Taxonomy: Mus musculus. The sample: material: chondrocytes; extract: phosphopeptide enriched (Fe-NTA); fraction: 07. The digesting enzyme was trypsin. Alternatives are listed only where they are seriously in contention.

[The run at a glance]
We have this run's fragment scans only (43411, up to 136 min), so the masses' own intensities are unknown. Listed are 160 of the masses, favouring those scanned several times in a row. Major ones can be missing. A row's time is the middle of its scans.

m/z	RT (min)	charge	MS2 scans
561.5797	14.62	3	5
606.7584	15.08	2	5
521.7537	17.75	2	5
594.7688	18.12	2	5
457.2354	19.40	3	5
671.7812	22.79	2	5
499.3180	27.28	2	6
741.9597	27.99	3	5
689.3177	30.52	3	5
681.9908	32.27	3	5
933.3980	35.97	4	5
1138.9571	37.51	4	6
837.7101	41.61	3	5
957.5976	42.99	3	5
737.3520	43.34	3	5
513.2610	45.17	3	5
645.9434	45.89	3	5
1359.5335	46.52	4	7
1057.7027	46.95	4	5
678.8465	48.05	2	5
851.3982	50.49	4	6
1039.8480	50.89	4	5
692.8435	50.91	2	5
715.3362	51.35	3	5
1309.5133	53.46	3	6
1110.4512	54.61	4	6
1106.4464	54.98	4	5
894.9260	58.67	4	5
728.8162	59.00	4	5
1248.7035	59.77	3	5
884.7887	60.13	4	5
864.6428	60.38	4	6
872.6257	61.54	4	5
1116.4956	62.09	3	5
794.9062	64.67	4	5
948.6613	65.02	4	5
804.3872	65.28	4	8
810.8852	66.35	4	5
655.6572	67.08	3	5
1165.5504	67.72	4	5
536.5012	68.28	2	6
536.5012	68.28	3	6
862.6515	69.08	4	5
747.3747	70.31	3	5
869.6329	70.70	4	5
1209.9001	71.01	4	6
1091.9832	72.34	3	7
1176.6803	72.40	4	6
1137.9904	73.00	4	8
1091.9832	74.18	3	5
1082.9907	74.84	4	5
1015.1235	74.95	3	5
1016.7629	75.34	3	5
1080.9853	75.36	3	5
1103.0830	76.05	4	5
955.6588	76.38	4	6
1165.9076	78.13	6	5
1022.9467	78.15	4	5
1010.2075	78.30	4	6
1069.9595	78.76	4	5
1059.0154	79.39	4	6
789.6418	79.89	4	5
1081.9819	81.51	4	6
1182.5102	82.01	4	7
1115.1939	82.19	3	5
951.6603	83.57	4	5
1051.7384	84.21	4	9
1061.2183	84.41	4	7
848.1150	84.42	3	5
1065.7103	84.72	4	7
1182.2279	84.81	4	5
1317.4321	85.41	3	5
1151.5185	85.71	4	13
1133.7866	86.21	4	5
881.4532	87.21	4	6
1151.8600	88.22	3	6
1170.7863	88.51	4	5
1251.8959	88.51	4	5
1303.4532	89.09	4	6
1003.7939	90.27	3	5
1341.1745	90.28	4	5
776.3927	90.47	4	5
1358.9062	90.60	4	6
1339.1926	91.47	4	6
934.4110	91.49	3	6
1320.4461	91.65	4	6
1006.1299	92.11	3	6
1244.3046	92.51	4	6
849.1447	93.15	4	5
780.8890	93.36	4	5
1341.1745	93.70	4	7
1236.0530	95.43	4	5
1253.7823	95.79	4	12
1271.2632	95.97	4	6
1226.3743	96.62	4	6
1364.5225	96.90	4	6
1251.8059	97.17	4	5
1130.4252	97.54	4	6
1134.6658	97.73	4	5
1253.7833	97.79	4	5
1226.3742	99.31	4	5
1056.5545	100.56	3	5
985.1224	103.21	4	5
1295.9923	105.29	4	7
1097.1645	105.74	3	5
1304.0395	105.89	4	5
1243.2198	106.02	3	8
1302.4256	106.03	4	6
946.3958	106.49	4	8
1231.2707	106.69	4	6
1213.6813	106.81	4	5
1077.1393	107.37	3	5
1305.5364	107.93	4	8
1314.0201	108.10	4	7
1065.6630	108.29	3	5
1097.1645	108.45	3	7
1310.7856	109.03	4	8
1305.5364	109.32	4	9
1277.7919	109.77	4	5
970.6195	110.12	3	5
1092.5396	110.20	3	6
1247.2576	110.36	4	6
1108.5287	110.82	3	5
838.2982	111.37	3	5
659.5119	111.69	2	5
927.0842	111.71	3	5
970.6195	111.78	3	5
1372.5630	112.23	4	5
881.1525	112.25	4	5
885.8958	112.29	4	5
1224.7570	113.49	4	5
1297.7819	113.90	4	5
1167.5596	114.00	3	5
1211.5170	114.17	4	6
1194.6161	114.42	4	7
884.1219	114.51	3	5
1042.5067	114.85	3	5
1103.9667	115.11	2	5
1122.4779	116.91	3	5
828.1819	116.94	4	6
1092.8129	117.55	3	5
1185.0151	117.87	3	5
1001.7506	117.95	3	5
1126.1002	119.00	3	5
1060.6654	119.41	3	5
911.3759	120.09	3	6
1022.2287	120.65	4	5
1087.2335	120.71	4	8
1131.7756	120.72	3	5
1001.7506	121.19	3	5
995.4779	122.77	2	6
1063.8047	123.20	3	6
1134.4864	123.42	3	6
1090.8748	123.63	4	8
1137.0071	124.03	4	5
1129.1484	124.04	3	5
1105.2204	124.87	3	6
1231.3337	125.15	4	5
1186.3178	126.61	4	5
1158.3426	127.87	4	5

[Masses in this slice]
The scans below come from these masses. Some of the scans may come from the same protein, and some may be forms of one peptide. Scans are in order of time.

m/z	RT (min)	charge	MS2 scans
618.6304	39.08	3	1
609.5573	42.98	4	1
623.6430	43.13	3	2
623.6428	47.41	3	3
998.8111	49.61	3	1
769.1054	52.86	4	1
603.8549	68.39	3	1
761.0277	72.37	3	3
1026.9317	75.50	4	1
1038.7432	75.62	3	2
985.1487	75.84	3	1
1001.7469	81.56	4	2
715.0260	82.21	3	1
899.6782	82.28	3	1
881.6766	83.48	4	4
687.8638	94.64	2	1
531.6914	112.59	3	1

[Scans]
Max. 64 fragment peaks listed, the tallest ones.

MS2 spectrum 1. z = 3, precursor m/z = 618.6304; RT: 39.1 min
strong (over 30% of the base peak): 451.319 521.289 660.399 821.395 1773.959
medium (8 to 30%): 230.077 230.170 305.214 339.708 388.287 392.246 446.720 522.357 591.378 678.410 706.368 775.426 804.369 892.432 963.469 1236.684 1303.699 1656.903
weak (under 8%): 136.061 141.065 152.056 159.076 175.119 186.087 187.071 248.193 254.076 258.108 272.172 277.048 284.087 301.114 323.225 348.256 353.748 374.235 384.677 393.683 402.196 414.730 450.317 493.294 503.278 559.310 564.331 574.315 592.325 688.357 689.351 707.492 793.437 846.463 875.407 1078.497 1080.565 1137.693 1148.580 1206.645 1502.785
Marked peaks: internal DA-CO at 159.076, internal AN at 186.087, internal DA at 187.071, internal ND at 230.077, internal DAA at 258.108, internal AND at 301.114, whole tag at 305.214, y4-H3PO4++ at 339.708, b1 at 392.246, y1 at 451.319, a2 at 493.294, b2-H2O at 503.278, b2 at 521.289, y2 at 522.357, a3 at 564.331, b3-H2O at 574.315, y3-H3PO4 at 591.378, b3 at 592.325, y4-H3PO4 at 678.410, b4-H2O at 688.357, y3 at 689.351, b4 at 706.368, y5-H3PO4 at 793.437, b5-NH3 at 804.369, b5 at 821.395, b6-NH3 at 875.407, b6 at 892.432, b7 at 963.469, b8 at 1078.497
Leading candidate: (+304.21)-SEANDAADSS(+79.97)AK(+304.21)
Estimated confidence: 98%

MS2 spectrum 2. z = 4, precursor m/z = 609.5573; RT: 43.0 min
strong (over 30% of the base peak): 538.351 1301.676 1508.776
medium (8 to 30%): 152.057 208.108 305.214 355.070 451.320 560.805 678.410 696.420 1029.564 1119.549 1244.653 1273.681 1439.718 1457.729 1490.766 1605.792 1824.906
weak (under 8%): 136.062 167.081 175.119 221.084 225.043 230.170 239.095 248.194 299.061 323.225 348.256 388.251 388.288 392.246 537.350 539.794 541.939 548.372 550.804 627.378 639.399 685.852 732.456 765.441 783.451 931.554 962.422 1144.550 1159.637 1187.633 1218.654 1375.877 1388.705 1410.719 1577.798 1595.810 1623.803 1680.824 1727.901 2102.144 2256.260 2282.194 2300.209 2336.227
Marked peaks: whole tag at 305.214, y1 at 451.320, y2 at 538.351, b7++ at 550.804, y3 at 639.399, y4-H2O at 678.410, b11-H2O++ at 685.852, y4 at 696.420, y5-H2O at 765.441, y5 at 783.451, b6 at 1029.564, a8 at 1159.637, b8 at 1187.633, b9 at 1244.653, a10 at 1273.681, b10 at 1301.676, b11 at 1388.705, b12-H3PO4 at 1457.729
Leading candidate: (+304.21)-VQRPEDASGGSS(+79.97)PSGTSK(+304.21)
Estimated confidence: 80%
Other possibilities: (+304.21)-VQRPEDASGGS(+79.97)SPSGTSK(+304.21), 20%
The fragments leave the site open.

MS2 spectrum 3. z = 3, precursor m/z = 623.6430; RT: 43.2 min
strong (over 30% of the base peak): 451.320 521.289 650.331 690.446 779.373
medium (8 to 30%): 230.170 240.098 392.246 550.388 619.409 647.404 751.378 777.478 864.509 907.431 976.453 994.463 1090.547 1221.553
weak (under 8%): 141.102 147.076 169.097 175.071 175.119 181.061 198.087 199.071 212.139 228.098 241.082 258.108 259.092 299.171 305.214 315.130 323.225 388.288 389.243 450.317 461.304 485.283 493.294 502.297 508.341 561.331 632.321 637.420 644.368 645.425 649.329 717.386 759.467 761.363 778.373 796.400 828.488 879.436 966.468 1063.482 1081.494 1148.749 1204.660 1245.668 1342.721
Marked peaks: internal SS-CO at 147.076, internal SS at 175.071, internal EQ-H2O at 240.098, internal EE-H2O at 241.082, internal EQ at 258.108, internal EE at 259.092, whole tag at 305.214, y5-H3PO4++ at 389.243, b1 at 392.246, y1 at 451.320, a2 at 493.294, b2 at 521.289, y2 at 550.388, y3-H3PO4 at 619.409, b3-H2O at 632.321, b3 at 650.331, y4-H3PO4 at 690.446, y3 at 717.386, a4 at 751.378, b4-H2O at 761.363, y5-H3PO4 at 777.478, b4 at 779.373, y6-H3PO4 at 864.509, a5 at 879.436, b5 at 907.431, a6 at 966.468, b6-H2O at 976.453, b6 at 994.463, b7-H2O at 1063.482, b7 at 1081.494, y7 at 1090.547, b9-H3PO4 at 1221.553
Leading candidate: (+304.21)-SEEEQSSAS(+79.97)VK(+304.21)
Estimated confidence: 99%

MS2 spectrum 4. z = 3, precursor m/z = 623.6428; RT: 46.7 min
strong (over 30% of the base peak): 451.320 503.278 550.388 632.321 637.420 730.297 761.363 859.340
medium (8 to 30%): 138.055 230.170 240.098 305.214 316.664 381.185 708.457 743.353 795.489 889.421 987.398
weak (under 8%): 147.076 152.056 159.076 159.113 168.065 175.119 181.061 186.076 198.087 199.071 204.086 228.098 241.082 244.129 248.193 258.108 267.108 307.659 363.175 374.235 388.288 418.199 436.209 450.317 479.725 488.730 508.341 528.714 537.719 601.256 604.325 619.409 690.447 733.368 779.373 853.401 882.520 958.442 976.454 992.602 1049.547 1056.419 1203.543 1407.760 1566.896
Marked peaks: internal SA at 159.076, internal EQ-H2O at 240.098, internal EQ at 258.108, whole tag at 305.214, y1 at 451.320, b2-H3PO4 at 503.278, y2 at 550.388, b2 at 601.256, y3-H2O at 619.409, b3-H3PO4 at 632.321, y3 at 637.420, y4-H2O at 690.447, y4 at 708.457, b3 at 730.297, b4-H3PO4 at 761.363, y5 at 795.489, b4 at 859.340, y6 at 882.520, b5-H3PO4 at 889.421, b6-H3PO4 at 976.454, b5 at 987.398, b6-H2O at 1056.419
Leading candidate: (+304.21)-S(+79.97)EEEQSSASVK(+304.21)
Estimated confidence: 99%

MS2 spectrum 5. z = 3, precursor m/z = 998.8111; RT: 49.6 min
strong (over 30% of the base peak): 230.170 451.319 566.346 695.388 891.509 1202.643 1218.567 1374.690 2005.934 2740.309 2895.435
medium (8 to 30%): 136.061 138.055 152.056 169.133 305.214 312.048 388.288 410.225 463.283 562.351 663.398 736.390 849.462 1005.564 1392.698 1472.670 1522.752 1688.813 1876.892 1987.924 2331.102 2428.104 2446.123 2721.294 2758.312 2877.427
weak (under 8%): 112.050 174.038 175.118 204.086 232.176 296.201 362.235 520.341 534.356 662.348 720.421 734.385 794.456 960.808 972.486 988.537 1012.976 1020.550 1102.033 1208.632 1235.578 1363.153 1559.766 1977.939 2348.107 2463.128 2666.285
Marked peaks: whole tag at 305.214, b1 at 362.235, y1 at 451.319, b2 at 463.283, a3 at 534.356, b3 at 562.351, y2 at 566.346, b4 at 663.398, y3 at 695.388, b5 at 720.421, y4 at 794.456, b6 at 849.462, y5 at 891.509, b7-NH3 at 988.537, b7 at 1005.564, y6 at 1020.550, b9-H2O at 1202.643, b11-H2O at 1374.690, b11 at 1392.698, b13-H2O at 1559.766, b14-H2O at 1688.813, b16-H3PO4 at 1876.892, b17-H3PO4 at 2005.934, b20-H3PO4 at 2331.102, b21-H3PO4 at 2446.123
Leading candidate: (+304.21)-GTVTGERQSGDGQEST(+79.97)EPVEN(+0.98)K(+304.21)
Estimated confidence: 90%

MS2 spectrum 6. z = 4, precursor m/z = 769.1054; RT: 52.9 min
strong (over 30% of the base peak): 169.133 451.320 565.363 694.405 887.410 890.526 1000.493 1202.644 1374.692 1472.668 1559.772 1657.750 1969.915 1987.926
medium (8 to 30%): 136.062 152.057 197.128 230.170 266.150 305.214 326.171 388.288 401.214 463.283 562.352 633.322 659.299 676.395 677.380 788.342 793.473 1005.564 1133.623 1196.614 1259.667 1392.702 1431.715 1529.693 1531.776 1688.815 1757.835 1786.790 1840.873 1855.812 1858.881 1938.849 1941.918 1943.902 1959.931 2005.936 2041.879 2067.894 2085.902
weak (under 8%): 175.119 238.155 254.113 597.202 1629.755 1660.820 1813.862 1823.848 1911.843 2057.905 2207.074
Against scan 5, the neutral mass is about 78.98 Da heavier. Shared peaks include scan 5's b2, b3, b7 and y1.
Marked peaks: internal PV-CO at 169.133, internal PV at 197.128, whole tag at 305.214, internal EPV at 326.171, y1 at 451.320, b2 at 463.283, b3 at 562.352, y2 at 565.363, y3-H2O at 676.395, y3-NH3 at 677.380, y3 at 694.405, y4 at 793.473, y5 at 890.526, b7 at 1005.564, b8 at 1133.623, b9-H3PO4 at 1202.644, b10-H3PO4 at 1259.667, b11-H3PO4 at 1374.692, b12-H3PO4 at 1431.715, b11 at 1472.668, b12 at 1529.693, b13-H3PO4 at 1559.772, a13 at 1629.755, b13 at 1657.750, b14-H3PO4 at 1688.815, b14 at 1786.790, b15-H3PO4 at 1855.812, b17-H3PO4 at 2085.902
Leading candidate: (+304.21)-GTVTGERQS(+79.97)GDGQES(+79.97)TEPVENK(+304.21)
Estimated confidence: 65%
Other possibilities: (+304.21)-GTVTGERQS(+79.97)GDGQEST(+79.97)EPVENK(+304.21), 30%
The fragments leave the site open.

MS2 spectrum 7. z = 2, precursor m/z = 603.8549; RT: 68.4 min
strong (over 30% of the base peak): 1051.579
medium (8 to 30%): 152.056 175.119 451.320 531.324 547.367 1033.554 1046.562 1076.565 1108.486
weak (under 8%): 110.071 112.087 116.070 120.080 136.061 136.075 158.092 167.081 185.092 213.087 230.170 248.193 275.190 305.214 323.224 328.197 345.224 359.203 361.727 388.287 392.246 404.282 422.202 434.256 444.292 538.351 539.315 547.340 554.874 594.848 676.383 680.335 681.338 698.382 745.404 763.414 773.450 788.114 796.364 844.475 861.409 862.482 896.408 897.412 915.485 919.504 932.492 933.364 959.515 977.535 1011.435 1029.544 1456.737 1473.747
Marked peaks: Imm-R-NH3 at 112.087, y1-NH3 at 158.092, y1 at 175.119, whole tag at 305.214, y3-NH3 at 328.197, y3 at 345.224, b1 at 434.256, y4 at 444.292, y5 at 531.324, b2 at 547.340, p-H2O++ at 594.848, b3 at 676.383, b4-H2O at 745.404, b4 at 763.414, y7 at 773.450, b5-H2O at 844.475, b5 at 862.482, b6 at 919.504
Leading candidate: (+304.21)-ELESVGIR
Estimated confidence: 99%

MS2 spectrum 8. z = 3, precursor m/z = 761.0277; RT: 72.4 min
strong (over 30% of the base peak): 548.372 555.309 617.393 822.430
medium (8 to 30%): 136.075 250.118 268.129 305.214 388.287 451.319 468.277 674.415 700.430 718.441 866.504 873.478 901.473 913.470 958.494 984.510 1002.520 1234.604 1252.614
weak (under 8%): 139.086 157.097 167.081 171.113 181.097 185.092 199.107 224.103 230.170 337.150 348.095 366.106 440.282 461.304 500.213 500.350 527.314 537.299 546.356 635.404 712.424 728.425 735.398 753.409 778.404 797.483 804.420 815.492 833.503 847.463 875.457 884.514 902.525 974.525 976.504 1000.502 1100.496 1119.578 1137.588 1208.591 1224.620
Marked peaks: Imm-Y at 136.075, internal SP-CO at 157.097, internal SP-H2O at 167.081, internal PT-CO at 171.113, internal PT-H2O at 181.097, internal SP at 185.092, internal PT at 199.107, whole tag at 305.214, internal PTS(+79.97)-H2O at 348.095, internal PTS(+79.97) at 366.106, a1 at 440.282, y1 at 451.319, b1 at 468.277, a2 at 527.314, b2-H2O at 537.299, y2 at 548.372, b2 at 555.309, y3-H3PO4 at 617.393, y4-H3PO4 at 718.441, b4-H2O at 735.398, b4 at 753.409, y5-H3PO4 at 815.492, b5-H3PO4 at 822.430, y6-H3PO4 at 902.525, y5 at 913.470, y6 at 1000.502, b7-H2O at 1100.496
Leading candidate: (+304.21)-YSPTS(+79.97)PTYSPTS(+79.97)PK(+304.21)
Estimated confidence: 60%
Other possibilities: (+304.21)-YSPTS(+79.97)PTYSPT(+79.97)SPK(+304.21), 25%; (+304.21)-YSPTS(+79.97)PTYS(+79.97)PTSPK(+304.21), 10%
The fragments leave the site open.

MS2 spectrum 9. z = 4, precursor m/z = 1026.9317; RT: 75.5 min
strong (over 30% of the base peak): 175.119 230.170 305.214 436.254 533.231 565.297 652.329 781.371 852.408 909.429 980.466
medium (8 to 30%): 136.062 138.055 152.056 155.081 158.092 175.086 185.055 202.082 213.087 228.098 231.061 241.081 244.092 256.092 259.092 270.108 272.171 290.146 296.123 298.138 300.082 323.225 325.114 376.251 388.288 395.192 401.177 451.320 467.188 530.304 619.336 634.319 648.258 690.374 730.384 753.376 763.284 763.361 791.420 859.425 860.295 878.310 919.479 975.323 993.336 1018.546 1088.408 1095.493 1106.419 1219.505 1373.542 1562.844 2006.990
Marked peaks: y1-NH3 at 158.092, y1 at 175.119, internal GAD at 244.092, y2 at 290.146, whole tag at 305.214, y3-H2O at 401.177, y4 at 533.231, y5 at 648.258, y6 at 763.284, y7-H2O at 860.295, y7 at 878.310, y8-H2O at 975.323, y8 at 993.336, y9-H2O at 1088.408, y9 at 1106.419, y10 at 1219.505, y12-H2O at 1373.542
Leading candidate: (+304.21)-DET(+79.97)N(+0.98)VK(+304.21)M(+15.99)ESEAGADDSAEEGDLLDDDDNEDR
Estimated confidence: 70%
Other possibilities: (+304.21)-DET(+79.97)NVK(+304.21)M(+15.99)ESEAGADDSAEEGDLLDDDDNEDR with an M+1 precursor, 15%
A deamidated peptide is hard to tell from a heavier isotope of the unmodified one.

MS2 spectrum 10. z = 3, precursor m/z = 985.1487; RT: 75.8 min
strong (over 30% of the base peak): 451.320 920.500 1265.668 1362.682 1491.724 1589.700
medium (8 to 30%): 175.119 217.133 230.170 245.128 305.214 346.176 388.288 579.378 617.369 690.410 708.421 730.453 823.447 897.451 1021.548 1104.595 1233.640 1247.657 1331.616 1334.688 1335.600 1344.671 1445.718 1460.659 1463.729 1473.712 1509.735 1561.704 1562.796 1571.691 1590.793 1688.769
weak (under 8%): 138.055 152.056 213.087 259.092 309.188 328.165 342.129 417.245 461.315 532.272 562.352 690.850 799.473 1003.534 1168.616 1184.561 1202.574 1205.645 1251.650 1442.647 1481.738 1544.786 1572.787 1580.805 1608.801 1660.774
Marked peaks: internal PD at 213.087, internal PF-CO at 217.133, internal PF at 245.128, internal EE at 259.092, whole tag at 305.214, b3-H3PO4++ at 309.188, internal PFT-H2O at 328.165, internal PDE at 342.129, internal PFT at 346.176, y1 at 451.320, b1 at 461.315, y2-NH3 at 562.352, y2 at 579.378, b3-H3PO4 at 617.369, y3-H2O at 690.410, y3 at 708.421, b4-H3PO4 at 730.453, y4 at 823.447, b5-H2O at 897.451, y5 at 920.500, y6-H2O at 1003.534, y6 at 1021.548, b8-H3PO4 at 1104.595, y7 at 1168.616, b8-H2O at 1184.561, b8 at 1202.574, b9-H3PO4 at 1233.640, y8-H2O at 1247.657, y8 at 1265.668, b9 at 1331.616, b10-H3PO4 at 1362.682, b10-H2O at 1442.647, b10 at 1460.659, b11-H3PO4 at 1491.724, a11 at 1561.704, b11-H2O at 1571.691, b11 at 1589.700, b12-H3PO4 at 1590.793, a12 at 1660.774, b12 at 1688.769
Leading candidate: (+304.21)-RSS(+79.97)ISGTEEEEVPFTPDEQK(+304.21)
Estimated confidence: 50%
Other possibilities: (+304.21)-RS(+79.97)SISGTEEEEVPFTPDEQK(+304.21), 45%
The fragments leave the site open.

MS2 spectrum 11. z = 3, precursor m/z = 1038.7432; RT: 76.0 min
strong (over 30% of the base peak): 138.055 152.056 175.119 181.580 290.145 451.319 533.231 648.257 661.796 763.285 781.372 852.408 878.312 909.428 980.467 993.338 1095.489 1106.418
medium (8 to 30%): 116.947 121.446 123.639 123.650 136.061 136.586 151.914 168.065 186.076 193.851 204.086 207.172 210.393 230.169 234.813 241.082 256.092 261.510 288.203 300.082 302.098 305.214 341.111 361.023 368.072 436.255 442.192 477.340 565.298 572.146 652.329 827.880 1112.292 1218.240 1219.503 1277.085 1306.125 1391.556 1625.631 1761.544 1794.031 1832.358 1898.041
Marked peaks: y1 at 175.119, y2 at 290.145, internal ADD at 302.098, whole tag at 305.214, y4 at 533.231, y5 at 648.257, y6 at 763.285, y7 at 878.312, y8 at 993.338, y9 at 1106.418, y10 at 1219.503, y12 at 1391.556
Leading candidate: (+304.21)-M(+15.99)ES(+79.97)EAGADDSAEEGDLLDDDDNEDR with an M+1 precursor
Estimated confidence: 85%

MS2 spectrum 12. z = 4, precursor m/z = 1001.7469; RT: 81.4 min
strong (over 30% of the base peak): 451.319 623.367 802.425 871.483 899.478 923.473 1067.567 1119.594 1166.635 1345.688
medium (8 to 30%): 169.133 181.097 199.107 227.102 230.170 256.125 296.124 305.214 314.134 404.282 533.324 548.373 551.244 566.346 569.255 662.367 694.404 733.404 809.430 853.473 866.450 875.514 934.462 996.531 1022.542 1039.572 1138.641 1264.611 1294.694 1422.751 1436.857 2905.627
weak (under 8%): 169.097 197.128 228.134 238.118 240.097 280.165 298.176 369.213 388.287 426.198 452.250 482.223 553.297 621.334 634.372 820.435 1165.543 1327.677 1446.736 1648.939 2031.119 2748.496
Marked peaks: internal PA at 169.097, internal PV-CO at 169.133, internal PT-H2O at 181.097, internal PV at 197.128, internal PT at 199.107, internal PE at 227.102, internal VQ at 228.134, internal PTV-H2O at 280.165, internal PTD-H2O at 296.124, internal PTV at 298.176, whole tag at 305.214, internal PTD at 314.134, internal PTVA at 369.213, b1 at 404.282, internal PVGGD at 426.198, y1 at 451.319, internal PTDPA at 482.223, b2 at 533.324, internal PASPTV at 553.297, y2 at 566.346, internal PTDPAS at 569.255, internal PPAVQQ at 621.334, y3 at 623.367, a3 at 634.372, b3 at 662.367, y4 at 694.404, b4 at 733.404, b5-H3PO4 at 802.425, y5 at 809.430, y6 at 866.450, b6-H3PO4 at 899.478, y7 at 923.473, b7-H3PO4 at 996.531, y8 at 1022.542, b8-H3PO4 at 1067.567, y9 at 1119.594, b8 at 1165.543, b9-H3PO4 at 1166.635, b9 at 1264.611, b10-H3PO4 at 1294.694, y11-H2O at 1327.677, y11 at 1345.688, b11-H3PO4 at 1422.751, y12 at 1446.736
Leading candidate: (+304.21)-VEEAS(+79.97)PPAVQQPTDPASPTVATTPEPVGGDAGDK(+304.21)
Estimated confidence: 99%

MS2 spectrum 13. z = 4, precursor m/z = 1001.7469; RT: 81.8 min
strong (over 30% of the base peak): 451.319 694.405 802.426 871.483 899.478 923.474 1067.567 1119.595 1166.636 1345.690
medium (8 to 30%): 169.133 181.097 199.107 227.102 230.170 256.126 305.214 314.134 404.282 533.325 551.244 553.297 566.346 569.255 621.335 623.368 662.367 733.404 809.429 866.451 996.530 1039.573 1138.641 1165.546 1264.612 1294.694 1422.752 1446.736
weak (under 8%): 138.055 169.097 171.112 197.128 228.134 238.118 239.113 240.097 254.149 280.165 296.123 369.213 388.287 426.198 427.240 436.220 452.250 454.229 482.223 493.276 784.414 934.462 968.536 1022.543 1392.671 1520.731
Same precursor as scan 12 and at about the same time. Recurring here: scan 12's y4, y5, y6, y7, y8, y9, y11 and y12.
Marked peaks: internal PA at 169.097, internal PV-CO at 169.133, internal AV at 171.112, internal PT-H2O at 181.097, internal PV at 197.128, internal PT at 199.107, internal PE at 227.102, internal VQ at 228.134, internal PVG at 254.149, internal PTD-H2O at 296.123, whole tag at 305.214, internal PTD at 314.134, internal PTVA at 369.213, b1 at 404.282, internal PVGGD at 426.198, y1 at 451.319, internal PASPT at 454.229, internal PTDPA at 482.223, internal PPAVQ at 493.276, b2 at 533.325, internal PASPTV at 553.297, y2 at 566.346, internal PTDPAS at 569.255, internal PPAVQQ at 621.335, y3 at 623.368, b3 at 662.367, y4 at 694.405, b4 at 733.404, b5-H3PO4 at 802.426, y5 at 809.429, y6 at 866.451, b6-H3PO4 at 899.478, y7 at 923.474, b7-H3PO4 at 996.530, y8 at 1022.543, b8-H3PO4 at 1067.567, y9 at 1119.595, b8 at 1165.546, b9-H3PO4 at 1166.636, b9 at 1264.612, b10-H3PO4 at 1294.694, y11 at 1345.690, b10 at 1392.671, b11-H3PO4 at 1422.752, y12 at 1446.736, b11 at 1520.731
Leading candidate: (+304.21)-VEEAS(+79.97)PPAVQQPTDPASPTVATTPEPVGGDAGDK(+304.21)
Estimated confidence: 99%

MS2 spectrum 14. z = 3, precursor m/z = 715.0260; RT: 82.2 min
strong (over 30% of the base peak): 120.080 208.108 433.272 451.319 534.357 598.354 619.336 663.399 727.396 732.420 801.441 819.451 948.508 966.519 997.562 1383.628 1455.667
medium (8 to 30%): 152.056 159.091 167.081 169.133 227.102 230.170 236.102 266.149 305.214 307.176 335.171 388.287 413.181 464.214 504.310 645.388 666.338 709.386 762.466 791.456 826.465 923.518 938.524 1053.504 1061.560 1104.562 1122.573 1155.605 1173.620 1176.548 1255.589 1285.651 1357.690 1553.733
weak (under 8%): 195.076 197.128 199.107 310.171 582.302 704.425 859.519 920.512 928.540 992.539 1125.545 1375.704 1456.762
Marked peaks: Imm-F at 120.080, internal PV-CO at 169.133, internal PV at 197.128, whole tag at 305.214, b1 at 433.272, y1 at 451.319, b2 at 504.310, y2-CH4SO at 534.357, y2 at 598.354, b3 at 619.336, y3-CH4SO at 663.399, a4 at 704.425, y3-H2O at 709.386, y3 at 727.396, b4 at 732.420, y4-CH4SO at 762.466, a5 at 791.456, b5-H2O at 801.441, b5 at 819.451, y4 at 826.465, y5-CH4SO at 859.519, y5 at 923.518, a6 at 938.524, b6-H2O at 948.508, b6 at 966.519, y6-H3PO4 at 992.539, b8-H3PO4 at 1122.573
Leading candidate: (+304.21)-QADLSFSS(+79.97)PVEM(+15.99)K(+304.21)
Estimated confidence: 90%
Other possibilities: (+304.21)-QADLSFS(+79.97)SPVEM(+15.99)K(+304.21), 5%
The fragments leave the site open.

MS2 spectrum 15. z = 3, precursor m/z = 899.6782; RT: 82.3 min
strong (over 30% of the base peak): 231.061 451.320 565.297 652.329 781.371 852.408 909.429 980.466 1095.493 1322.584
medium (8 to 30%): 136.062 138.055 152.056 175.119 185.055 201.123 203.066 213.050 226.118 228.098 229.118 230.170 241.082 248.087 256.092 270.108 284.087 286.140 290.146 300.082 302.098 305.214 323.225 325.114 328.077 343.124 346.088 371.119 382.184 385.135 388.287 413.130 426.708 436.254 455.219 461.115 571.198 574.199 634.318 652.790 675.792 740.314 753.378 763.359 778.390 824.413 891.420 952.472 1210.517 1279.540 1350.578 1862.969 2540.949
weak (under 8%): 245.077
Marked peaks: internal DL-CO at 201.123, internal DL at 229.118, y2-NH3 at 231.061, y2 at 248.087, internal GDL at 286.140, internal ADD at 302.098, whole tag at 305.214, y3-NH3 at 346.088, b1 at 436.254, y4-NH3 at 461.115, b2 at 565.297, b3-H2O at 634.318, b3 at 652.329, a4 at 753.378, b4-H2O at 763.359, b4 at 781.371, a5 at 824.413, b5 at 852.408, b6-H2O at 891.420, b6 at 909.429, a7 at 952.472, b7 at 980.466, b8 at 1095.493, b9 at 1210.517, b10-H3PO4 at 1279.540, b11-H3PO4 at 1350.578
Leading candidate: (+304.21)-MESEAGADDS(+79.97)AEEGDLLDDDDN
Estimated confidence: 99%

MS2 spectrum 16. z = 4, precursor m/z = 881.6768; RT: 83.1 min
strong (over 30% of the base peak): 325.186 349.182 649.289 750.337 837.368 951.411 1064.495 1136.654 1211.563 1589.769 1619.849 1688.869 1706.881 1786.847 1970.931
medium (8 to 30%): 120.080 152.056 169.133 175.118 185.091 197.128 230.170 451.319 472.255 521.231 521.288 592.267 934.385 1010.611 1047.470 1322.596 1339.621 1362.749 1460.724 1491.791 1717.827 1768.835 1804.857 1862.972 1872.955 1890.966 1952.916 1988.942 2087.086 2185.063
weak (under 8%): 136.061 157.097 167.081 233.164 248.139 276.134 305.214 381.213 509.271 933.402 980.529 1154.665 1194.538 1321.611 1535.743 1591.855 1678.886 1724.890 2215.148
Marked peaks: Imm-F at 120.080, internal SP-CO at 157.097, internal SP-H2O at 167.081, internal PV-CO at 169.133, y1 at 175.118, internal SP at 185.091, internal PV at 197.128, internal QF-CO at 248.139, internal QF at 276.134, whole tag at 305.214, internal PVQ at 325.186, y3 at 349.182, internal PSPV at 381.213, internal PVQF at 472.255, internal PSPVQ at 509.271, y5 at 521.231, b2 at 521.288, y6 at 592.267, y7 at 649.289, y8 at 750.337, y9 at 837.368, y10-H2O at 933.402, y10-NH3 at 934.385, y10 at 951.411, b4 at 1010.611, y11-NH3 at 1047.470, y11 at 1064.495, b6-H2O at 1136.654, b6 at 1154.665, y12-NH3 at 1194.538, y12 at 1211.563, y13-H2O at 1321.611, y13-NH3 at 1322.596, y13 at 1339.621, b8-H2O at 1362.749, b9-H2O at 1491.791, y15 at 1535.743, b10-H2O at 1619.849, b11-H3PO4 at 1706.881, b11-H2O at 1786.847, b11 at 1804.857, b13-H3PO4 at 1890.966, b13-H2O at 1970.931, b13 at 1988.942, b15-H3PO4 at 2087.086, b15 at 2185.063, b16-H3PO4 at 2215.148
Leading candidate: (+304.21)-TN(+0.98)GK(+304.21)GSPEEQS(+79.97)PSPVQFINSTGAGDSSR
Estimated confidence: 90%

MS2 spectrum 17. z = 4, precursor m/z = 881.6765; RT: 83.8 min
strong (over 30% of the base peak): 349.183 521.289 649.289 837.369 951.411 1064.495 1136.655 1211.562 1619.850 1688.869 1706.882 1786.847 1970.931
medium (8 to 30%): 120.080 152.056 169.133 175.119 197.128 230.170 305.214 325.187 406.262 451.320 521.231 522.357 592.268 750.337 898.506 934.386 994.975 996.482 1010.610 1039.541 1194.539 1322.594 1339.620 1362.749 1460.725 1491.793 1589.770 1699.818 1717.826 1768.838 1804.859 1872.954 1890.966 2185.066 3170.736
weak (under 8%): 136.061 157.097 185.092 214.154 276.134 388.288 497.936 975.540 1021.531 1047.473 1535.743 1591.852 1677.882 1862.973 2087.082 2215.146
The same precursor as scan 16. The peaks in common include that scan's y7, y8, y9, y10, y11, y12, y13 and y15.
Marked peaks: Imm-F at 120.080, internal SP-CO at 157.097, internal PV-CO at 169.133, y1 at 175.119, internal SP at 185.092, internal PV at 197.128, internal QF at 276.134, whole tag at 305.214, internal PVQ at 325.187, y3 at 349.183, b1 at 406.262, y5 at 521.231, b2 at 521.289, y6 at 592.268, y7 at 649.289, y8 at 750.337, y9 at 837.369, y10-NH3 at 934.386, y10 at 951.411, b13++ at 994.975, b4 at 1010.610, y11-NH3 at 1047.473, y11 at 1064.495, b6-H2O at 1136.655, y12-NH3 at 1194.539, y12 at 1211.562, y13-NH3 at 1322.594, y13 at 1339.620, b8-H2O at 1362.749, b9-H2O at 1491.793, y15 at 1535.743, b10-H2O at 1619.850, b11-H3PO4 at 1706.882, b11-H2O at 1786.847, b11 at 1804.859, b13-H3PO4 at 1890.966, b13-H2O at 1970.931, b15-H3PO4 at 2087.082, b15 at 2185.066, b16-H3PO4 at 2215.146
Leading candidate: (+304.21)-TN(+0.98)GK(+304.21)GSPEEQS(+79.97)PSPVQFINSTGAGDSSR
Estimated confidence: 90%

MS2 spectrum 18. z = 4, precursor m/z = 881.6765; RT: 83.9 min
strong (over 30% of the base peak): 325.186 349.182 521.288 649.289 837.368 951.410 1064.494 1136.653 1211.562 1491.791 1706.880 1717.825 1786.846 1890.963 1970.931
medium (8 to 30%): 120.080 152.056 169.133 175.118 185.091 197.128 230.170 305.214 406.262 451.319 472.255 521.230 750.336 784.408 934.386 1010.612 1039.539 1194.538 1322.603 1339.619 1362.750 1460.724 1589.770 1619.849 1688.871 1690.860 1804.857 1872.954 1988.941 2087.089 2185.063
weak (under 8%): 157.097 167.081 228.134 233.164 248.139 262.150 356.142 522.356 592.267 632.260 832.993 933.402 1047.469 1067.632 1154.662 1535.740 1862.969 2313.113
Same precursor as scan 17 and at about the same time. A modification may sit on another residue here, which would move the fragments between the two sites. The peaks in common include that scan's y7, y8, y9, y10, y11, y12, y13 and y15.
Marked peaks: Imm-F at 120.080, internal SP-CO at 157.097, internal SP-H2O at 167.081, internal PV-CO at 169.133, y1 at 175.118, internal SP at 185.091, internal PV at 197.128, internal VQ at 228.134, y2 at 262.150, whole tag at 305.214, internal PVQ at 325.186, y3 at 349.182, internal PEE at 356.142, b1 at 406.262, internal PVQF at 472.255, y5 at 521.230, b2 at 521.288, y6 at 592.267, y7-NH3 at 632.260, y7 at 649.289, y8 at 750.336, y9 at 837.368, y10-H2O at 933.402, y10-NH3 at 934.386, y10 at 951.410, b4 at 1010.612, y11-NH3 at 1047.469, y11 at 1064.494, b5 at 1067.632, b6-H3PO4 at 1136.653, y12-NH3 at 1194.538, y12 at 1211.562, y13-NH3 at 1322.603, y13 at 1339.619, b8-H3PO4 at 1362.750, b8 at 1460.724, b9-H3PO4 at 1491.791, y15 at 1535.740, b9 at 1589.770, b10-H3PO4 at 1619.849, b11-H3PO4 at 1706.880, b10 at 1717.825, b11-H2O at 1786.846, b11 at 1804.857, b13-H3PO4 at 1890.963, b13-H2O at 1970.931, b13 at 1988.941, b15-H3PO4 at 2087.089, b15 at 2185.063, b16 at 2313.113
Leading candidate: (+304.21)-TN(+0.98)GK(+304.21)GS(+79.97)PEEQSPSPVQFINSTGAGDSSR
Estimated confidence: 90%

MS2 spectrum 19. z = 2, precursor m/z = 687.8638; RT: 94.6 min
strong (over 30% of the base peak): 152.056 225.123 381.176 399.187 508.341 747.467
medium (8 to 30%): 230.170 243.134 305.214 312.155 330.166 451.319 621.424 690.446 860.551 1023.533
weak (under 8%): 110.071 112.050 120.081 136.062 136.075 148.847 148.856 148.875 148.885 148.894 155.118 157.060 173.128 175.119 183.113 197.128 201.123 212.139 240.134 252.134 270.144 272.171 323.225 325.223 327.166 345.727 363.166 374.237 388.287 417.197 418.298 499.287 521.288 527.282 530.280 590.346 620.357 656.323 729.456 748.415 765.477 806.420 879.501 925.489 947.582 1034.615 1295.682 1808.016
Marked peaks: internal IS-CO at 173.128, internal IS-H2O at 183.113, internal IS at 201.123, b2-H2O at 225.123, b2 at 243.134, whole tag at 305.214, b3-H2O at 312.155, b3 at 330.166, y5-H3PO4++ at 374.237, b4-H2O at 399.187, b4 at 417.197, y1 at 451.319, y2 at 508.341, b5 at 530.280, y3 at 621.424, b7-H3PO4 at 656.323, y4-H3PO4 at 690.446, y5-H3PO4 at 747.467, y6-H3PO4 at 860.551, y7-H3PO4 at 947.582, y8-H3PO4 at 1034.615
Leading candidate: (+42.01)-SISSLGS(+79.97)IGK(+304.21)
Estimated confidence: 99%

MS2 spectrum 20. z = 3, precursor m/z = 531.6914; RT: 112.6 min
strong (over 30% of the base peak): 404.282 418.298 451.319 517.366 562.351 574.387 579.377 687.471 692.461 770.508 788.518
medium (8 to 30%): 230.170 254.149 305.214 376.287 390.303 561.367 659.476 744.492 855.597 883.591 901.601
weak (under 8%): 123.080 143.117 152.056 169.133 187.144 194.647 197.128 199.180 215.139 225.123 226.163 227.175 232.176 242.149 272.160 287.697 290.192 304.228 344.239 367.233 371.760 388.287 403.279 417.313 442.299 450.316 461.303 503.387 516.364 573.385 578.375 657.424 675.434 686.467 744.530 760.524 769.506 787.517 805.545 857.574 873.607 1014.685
Marked peaks: internal LT-CO at 187.144, internal LT-H2O at 197.128, internal LL-CO at 199.180, internal LT at 215.139, y1++ at 226.163, internal LL at 227.175, internal LQ at 242.149, internal GLT-H2O at 254.149, internal GLT at 272.160, y2++ at 290.192, whole tag at 305.214, a1 at 376.287, y4++ at 403.279, b1 at 404.282, y1 at 451.319, b2 at 517.366, y2-H2O at 561.367, y2-NH3 at 562.351, b3 at 574.387, y2 at 579.377, a4 at 659.476, y3-NH3 at 675.434, b4 at 687.471, y3 at 692.461, a5 at 760.524, b5-H2O at 770.508, b5 at 788.518, y4 at 805.545, a6 at 873.607, b6-H2O at 883.591, b6 at 901.601, b7 at 1014.685
Leading candidate: (+304.21)-VLGLTLLQK(+304.21)
Estimated confidence: 99%

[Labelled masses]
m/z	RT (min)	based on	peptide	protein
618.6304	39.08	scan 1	(+304.21)-SEANDAADSS(+79.97)AK(+304.21)	Casc3
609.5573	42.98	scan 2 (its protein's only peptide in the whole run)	(+304.21)-VQRPEDASGGSS(+79.97)PSGTSK(+304.21) (site uncertain)	Evl (rests on one peptide)
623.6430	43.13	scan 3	(+304.21)-SEEEQSSAS(+79.97)VK(+304.21)	Hnrnpc
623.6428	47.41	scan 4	(+304.21)-S(+79.97)EEEQSSASVK(+304.21)	Hnrnpc
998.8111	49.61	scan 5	(+304.21)-GTVTGERQSGDGQEST(+79.97)EPVEN(+0.98)K(+304.21)	Casc3
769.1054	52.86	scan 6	(+304.21)-GTVTGERQS(+79.97)GDGQES(+79.97)TEPVENK(+304.21) (site uncertain)	Casc3
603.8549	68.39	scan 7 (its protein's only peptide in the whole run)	(+304.21)-ELESVGIR	Drg2 (rests on one peptide)
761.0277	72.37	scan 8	(+304.21)-YSPTS(+79.97)PTYSPTS(+79.97)PK(+304.21) (site uncertain)	Polr2a
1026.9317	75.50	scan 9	(+304.21)-DET(+79.97)N(+0.98)VK(+304.21)M(+15.99)ESEAGADDSAEEGDLLDDDDNEDR (uncertain)	Hnrnpc, if the peptide is right
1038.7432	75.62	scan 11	(+304.21)-M(+15.99)ES(+79.97)EAGADDSAEEGDLLDDDDNEDR with an M+1 precursor	Hnrnpc
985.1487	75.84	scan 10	(+304.21)-RSS(+79.97)ISGTEEEEVPFTPDEQK(+304.21) (site uncertain)	Zfp185
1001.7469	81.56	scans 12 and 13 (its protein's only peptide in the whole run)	(+304.21)-VEEAS(+79.97)PPAVQQPTDPASPTVATTPEPVGGDAGDK(+304.21)	Dnmt3a (rests on one peptide)
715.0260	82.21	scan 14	(+304.21)-QADLSFSS(+79.97)PVEM(+15.99)K(+304.21) (site uncertain)	Hnrnpc
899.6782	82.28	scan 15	(+304.21)-MESEAGADDS(+79.97)AEEGDLLDDDDN	Hnrnpc
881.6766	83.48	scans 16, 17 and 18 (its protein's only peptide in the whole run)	(+304.21)-TN(+0.98)GK(+304.21)GS(+79.97)PEEQSPSPVQFINSTGAGDSSR	Cep41 (rests on one peptide)
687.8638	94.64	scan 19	(+42.01)-SISSLGS(+79.97)IGK(+304.21)	Zfp185
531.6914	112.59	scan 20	(+304.21)-VLGLTLLQK(+304.21)	Glo1

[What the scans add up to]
- Scans 1, 5 and 6: 2 peptides of Protein CASC3 (Casc3, Q8K3W3). These scans cover residues 115-126 and 137-158 of its 698 residues.
- Scans 3, 4, 11, 14 and 15: 4 peptides of Heterogeneous nuclear ribonucleoproteins C1/C2 (Hnrnpc, Q9Z204). These scans cover residues 225-237, 241-251 and 259-283 of its 313 residues. Scan 9 may belong here too.
- Scans 10 and 19: 2 peptides of Zinc finger protein 185 (Zfp185, G5E8W8). These scans cover residues 2-11 and 150-169 of its 486 residues.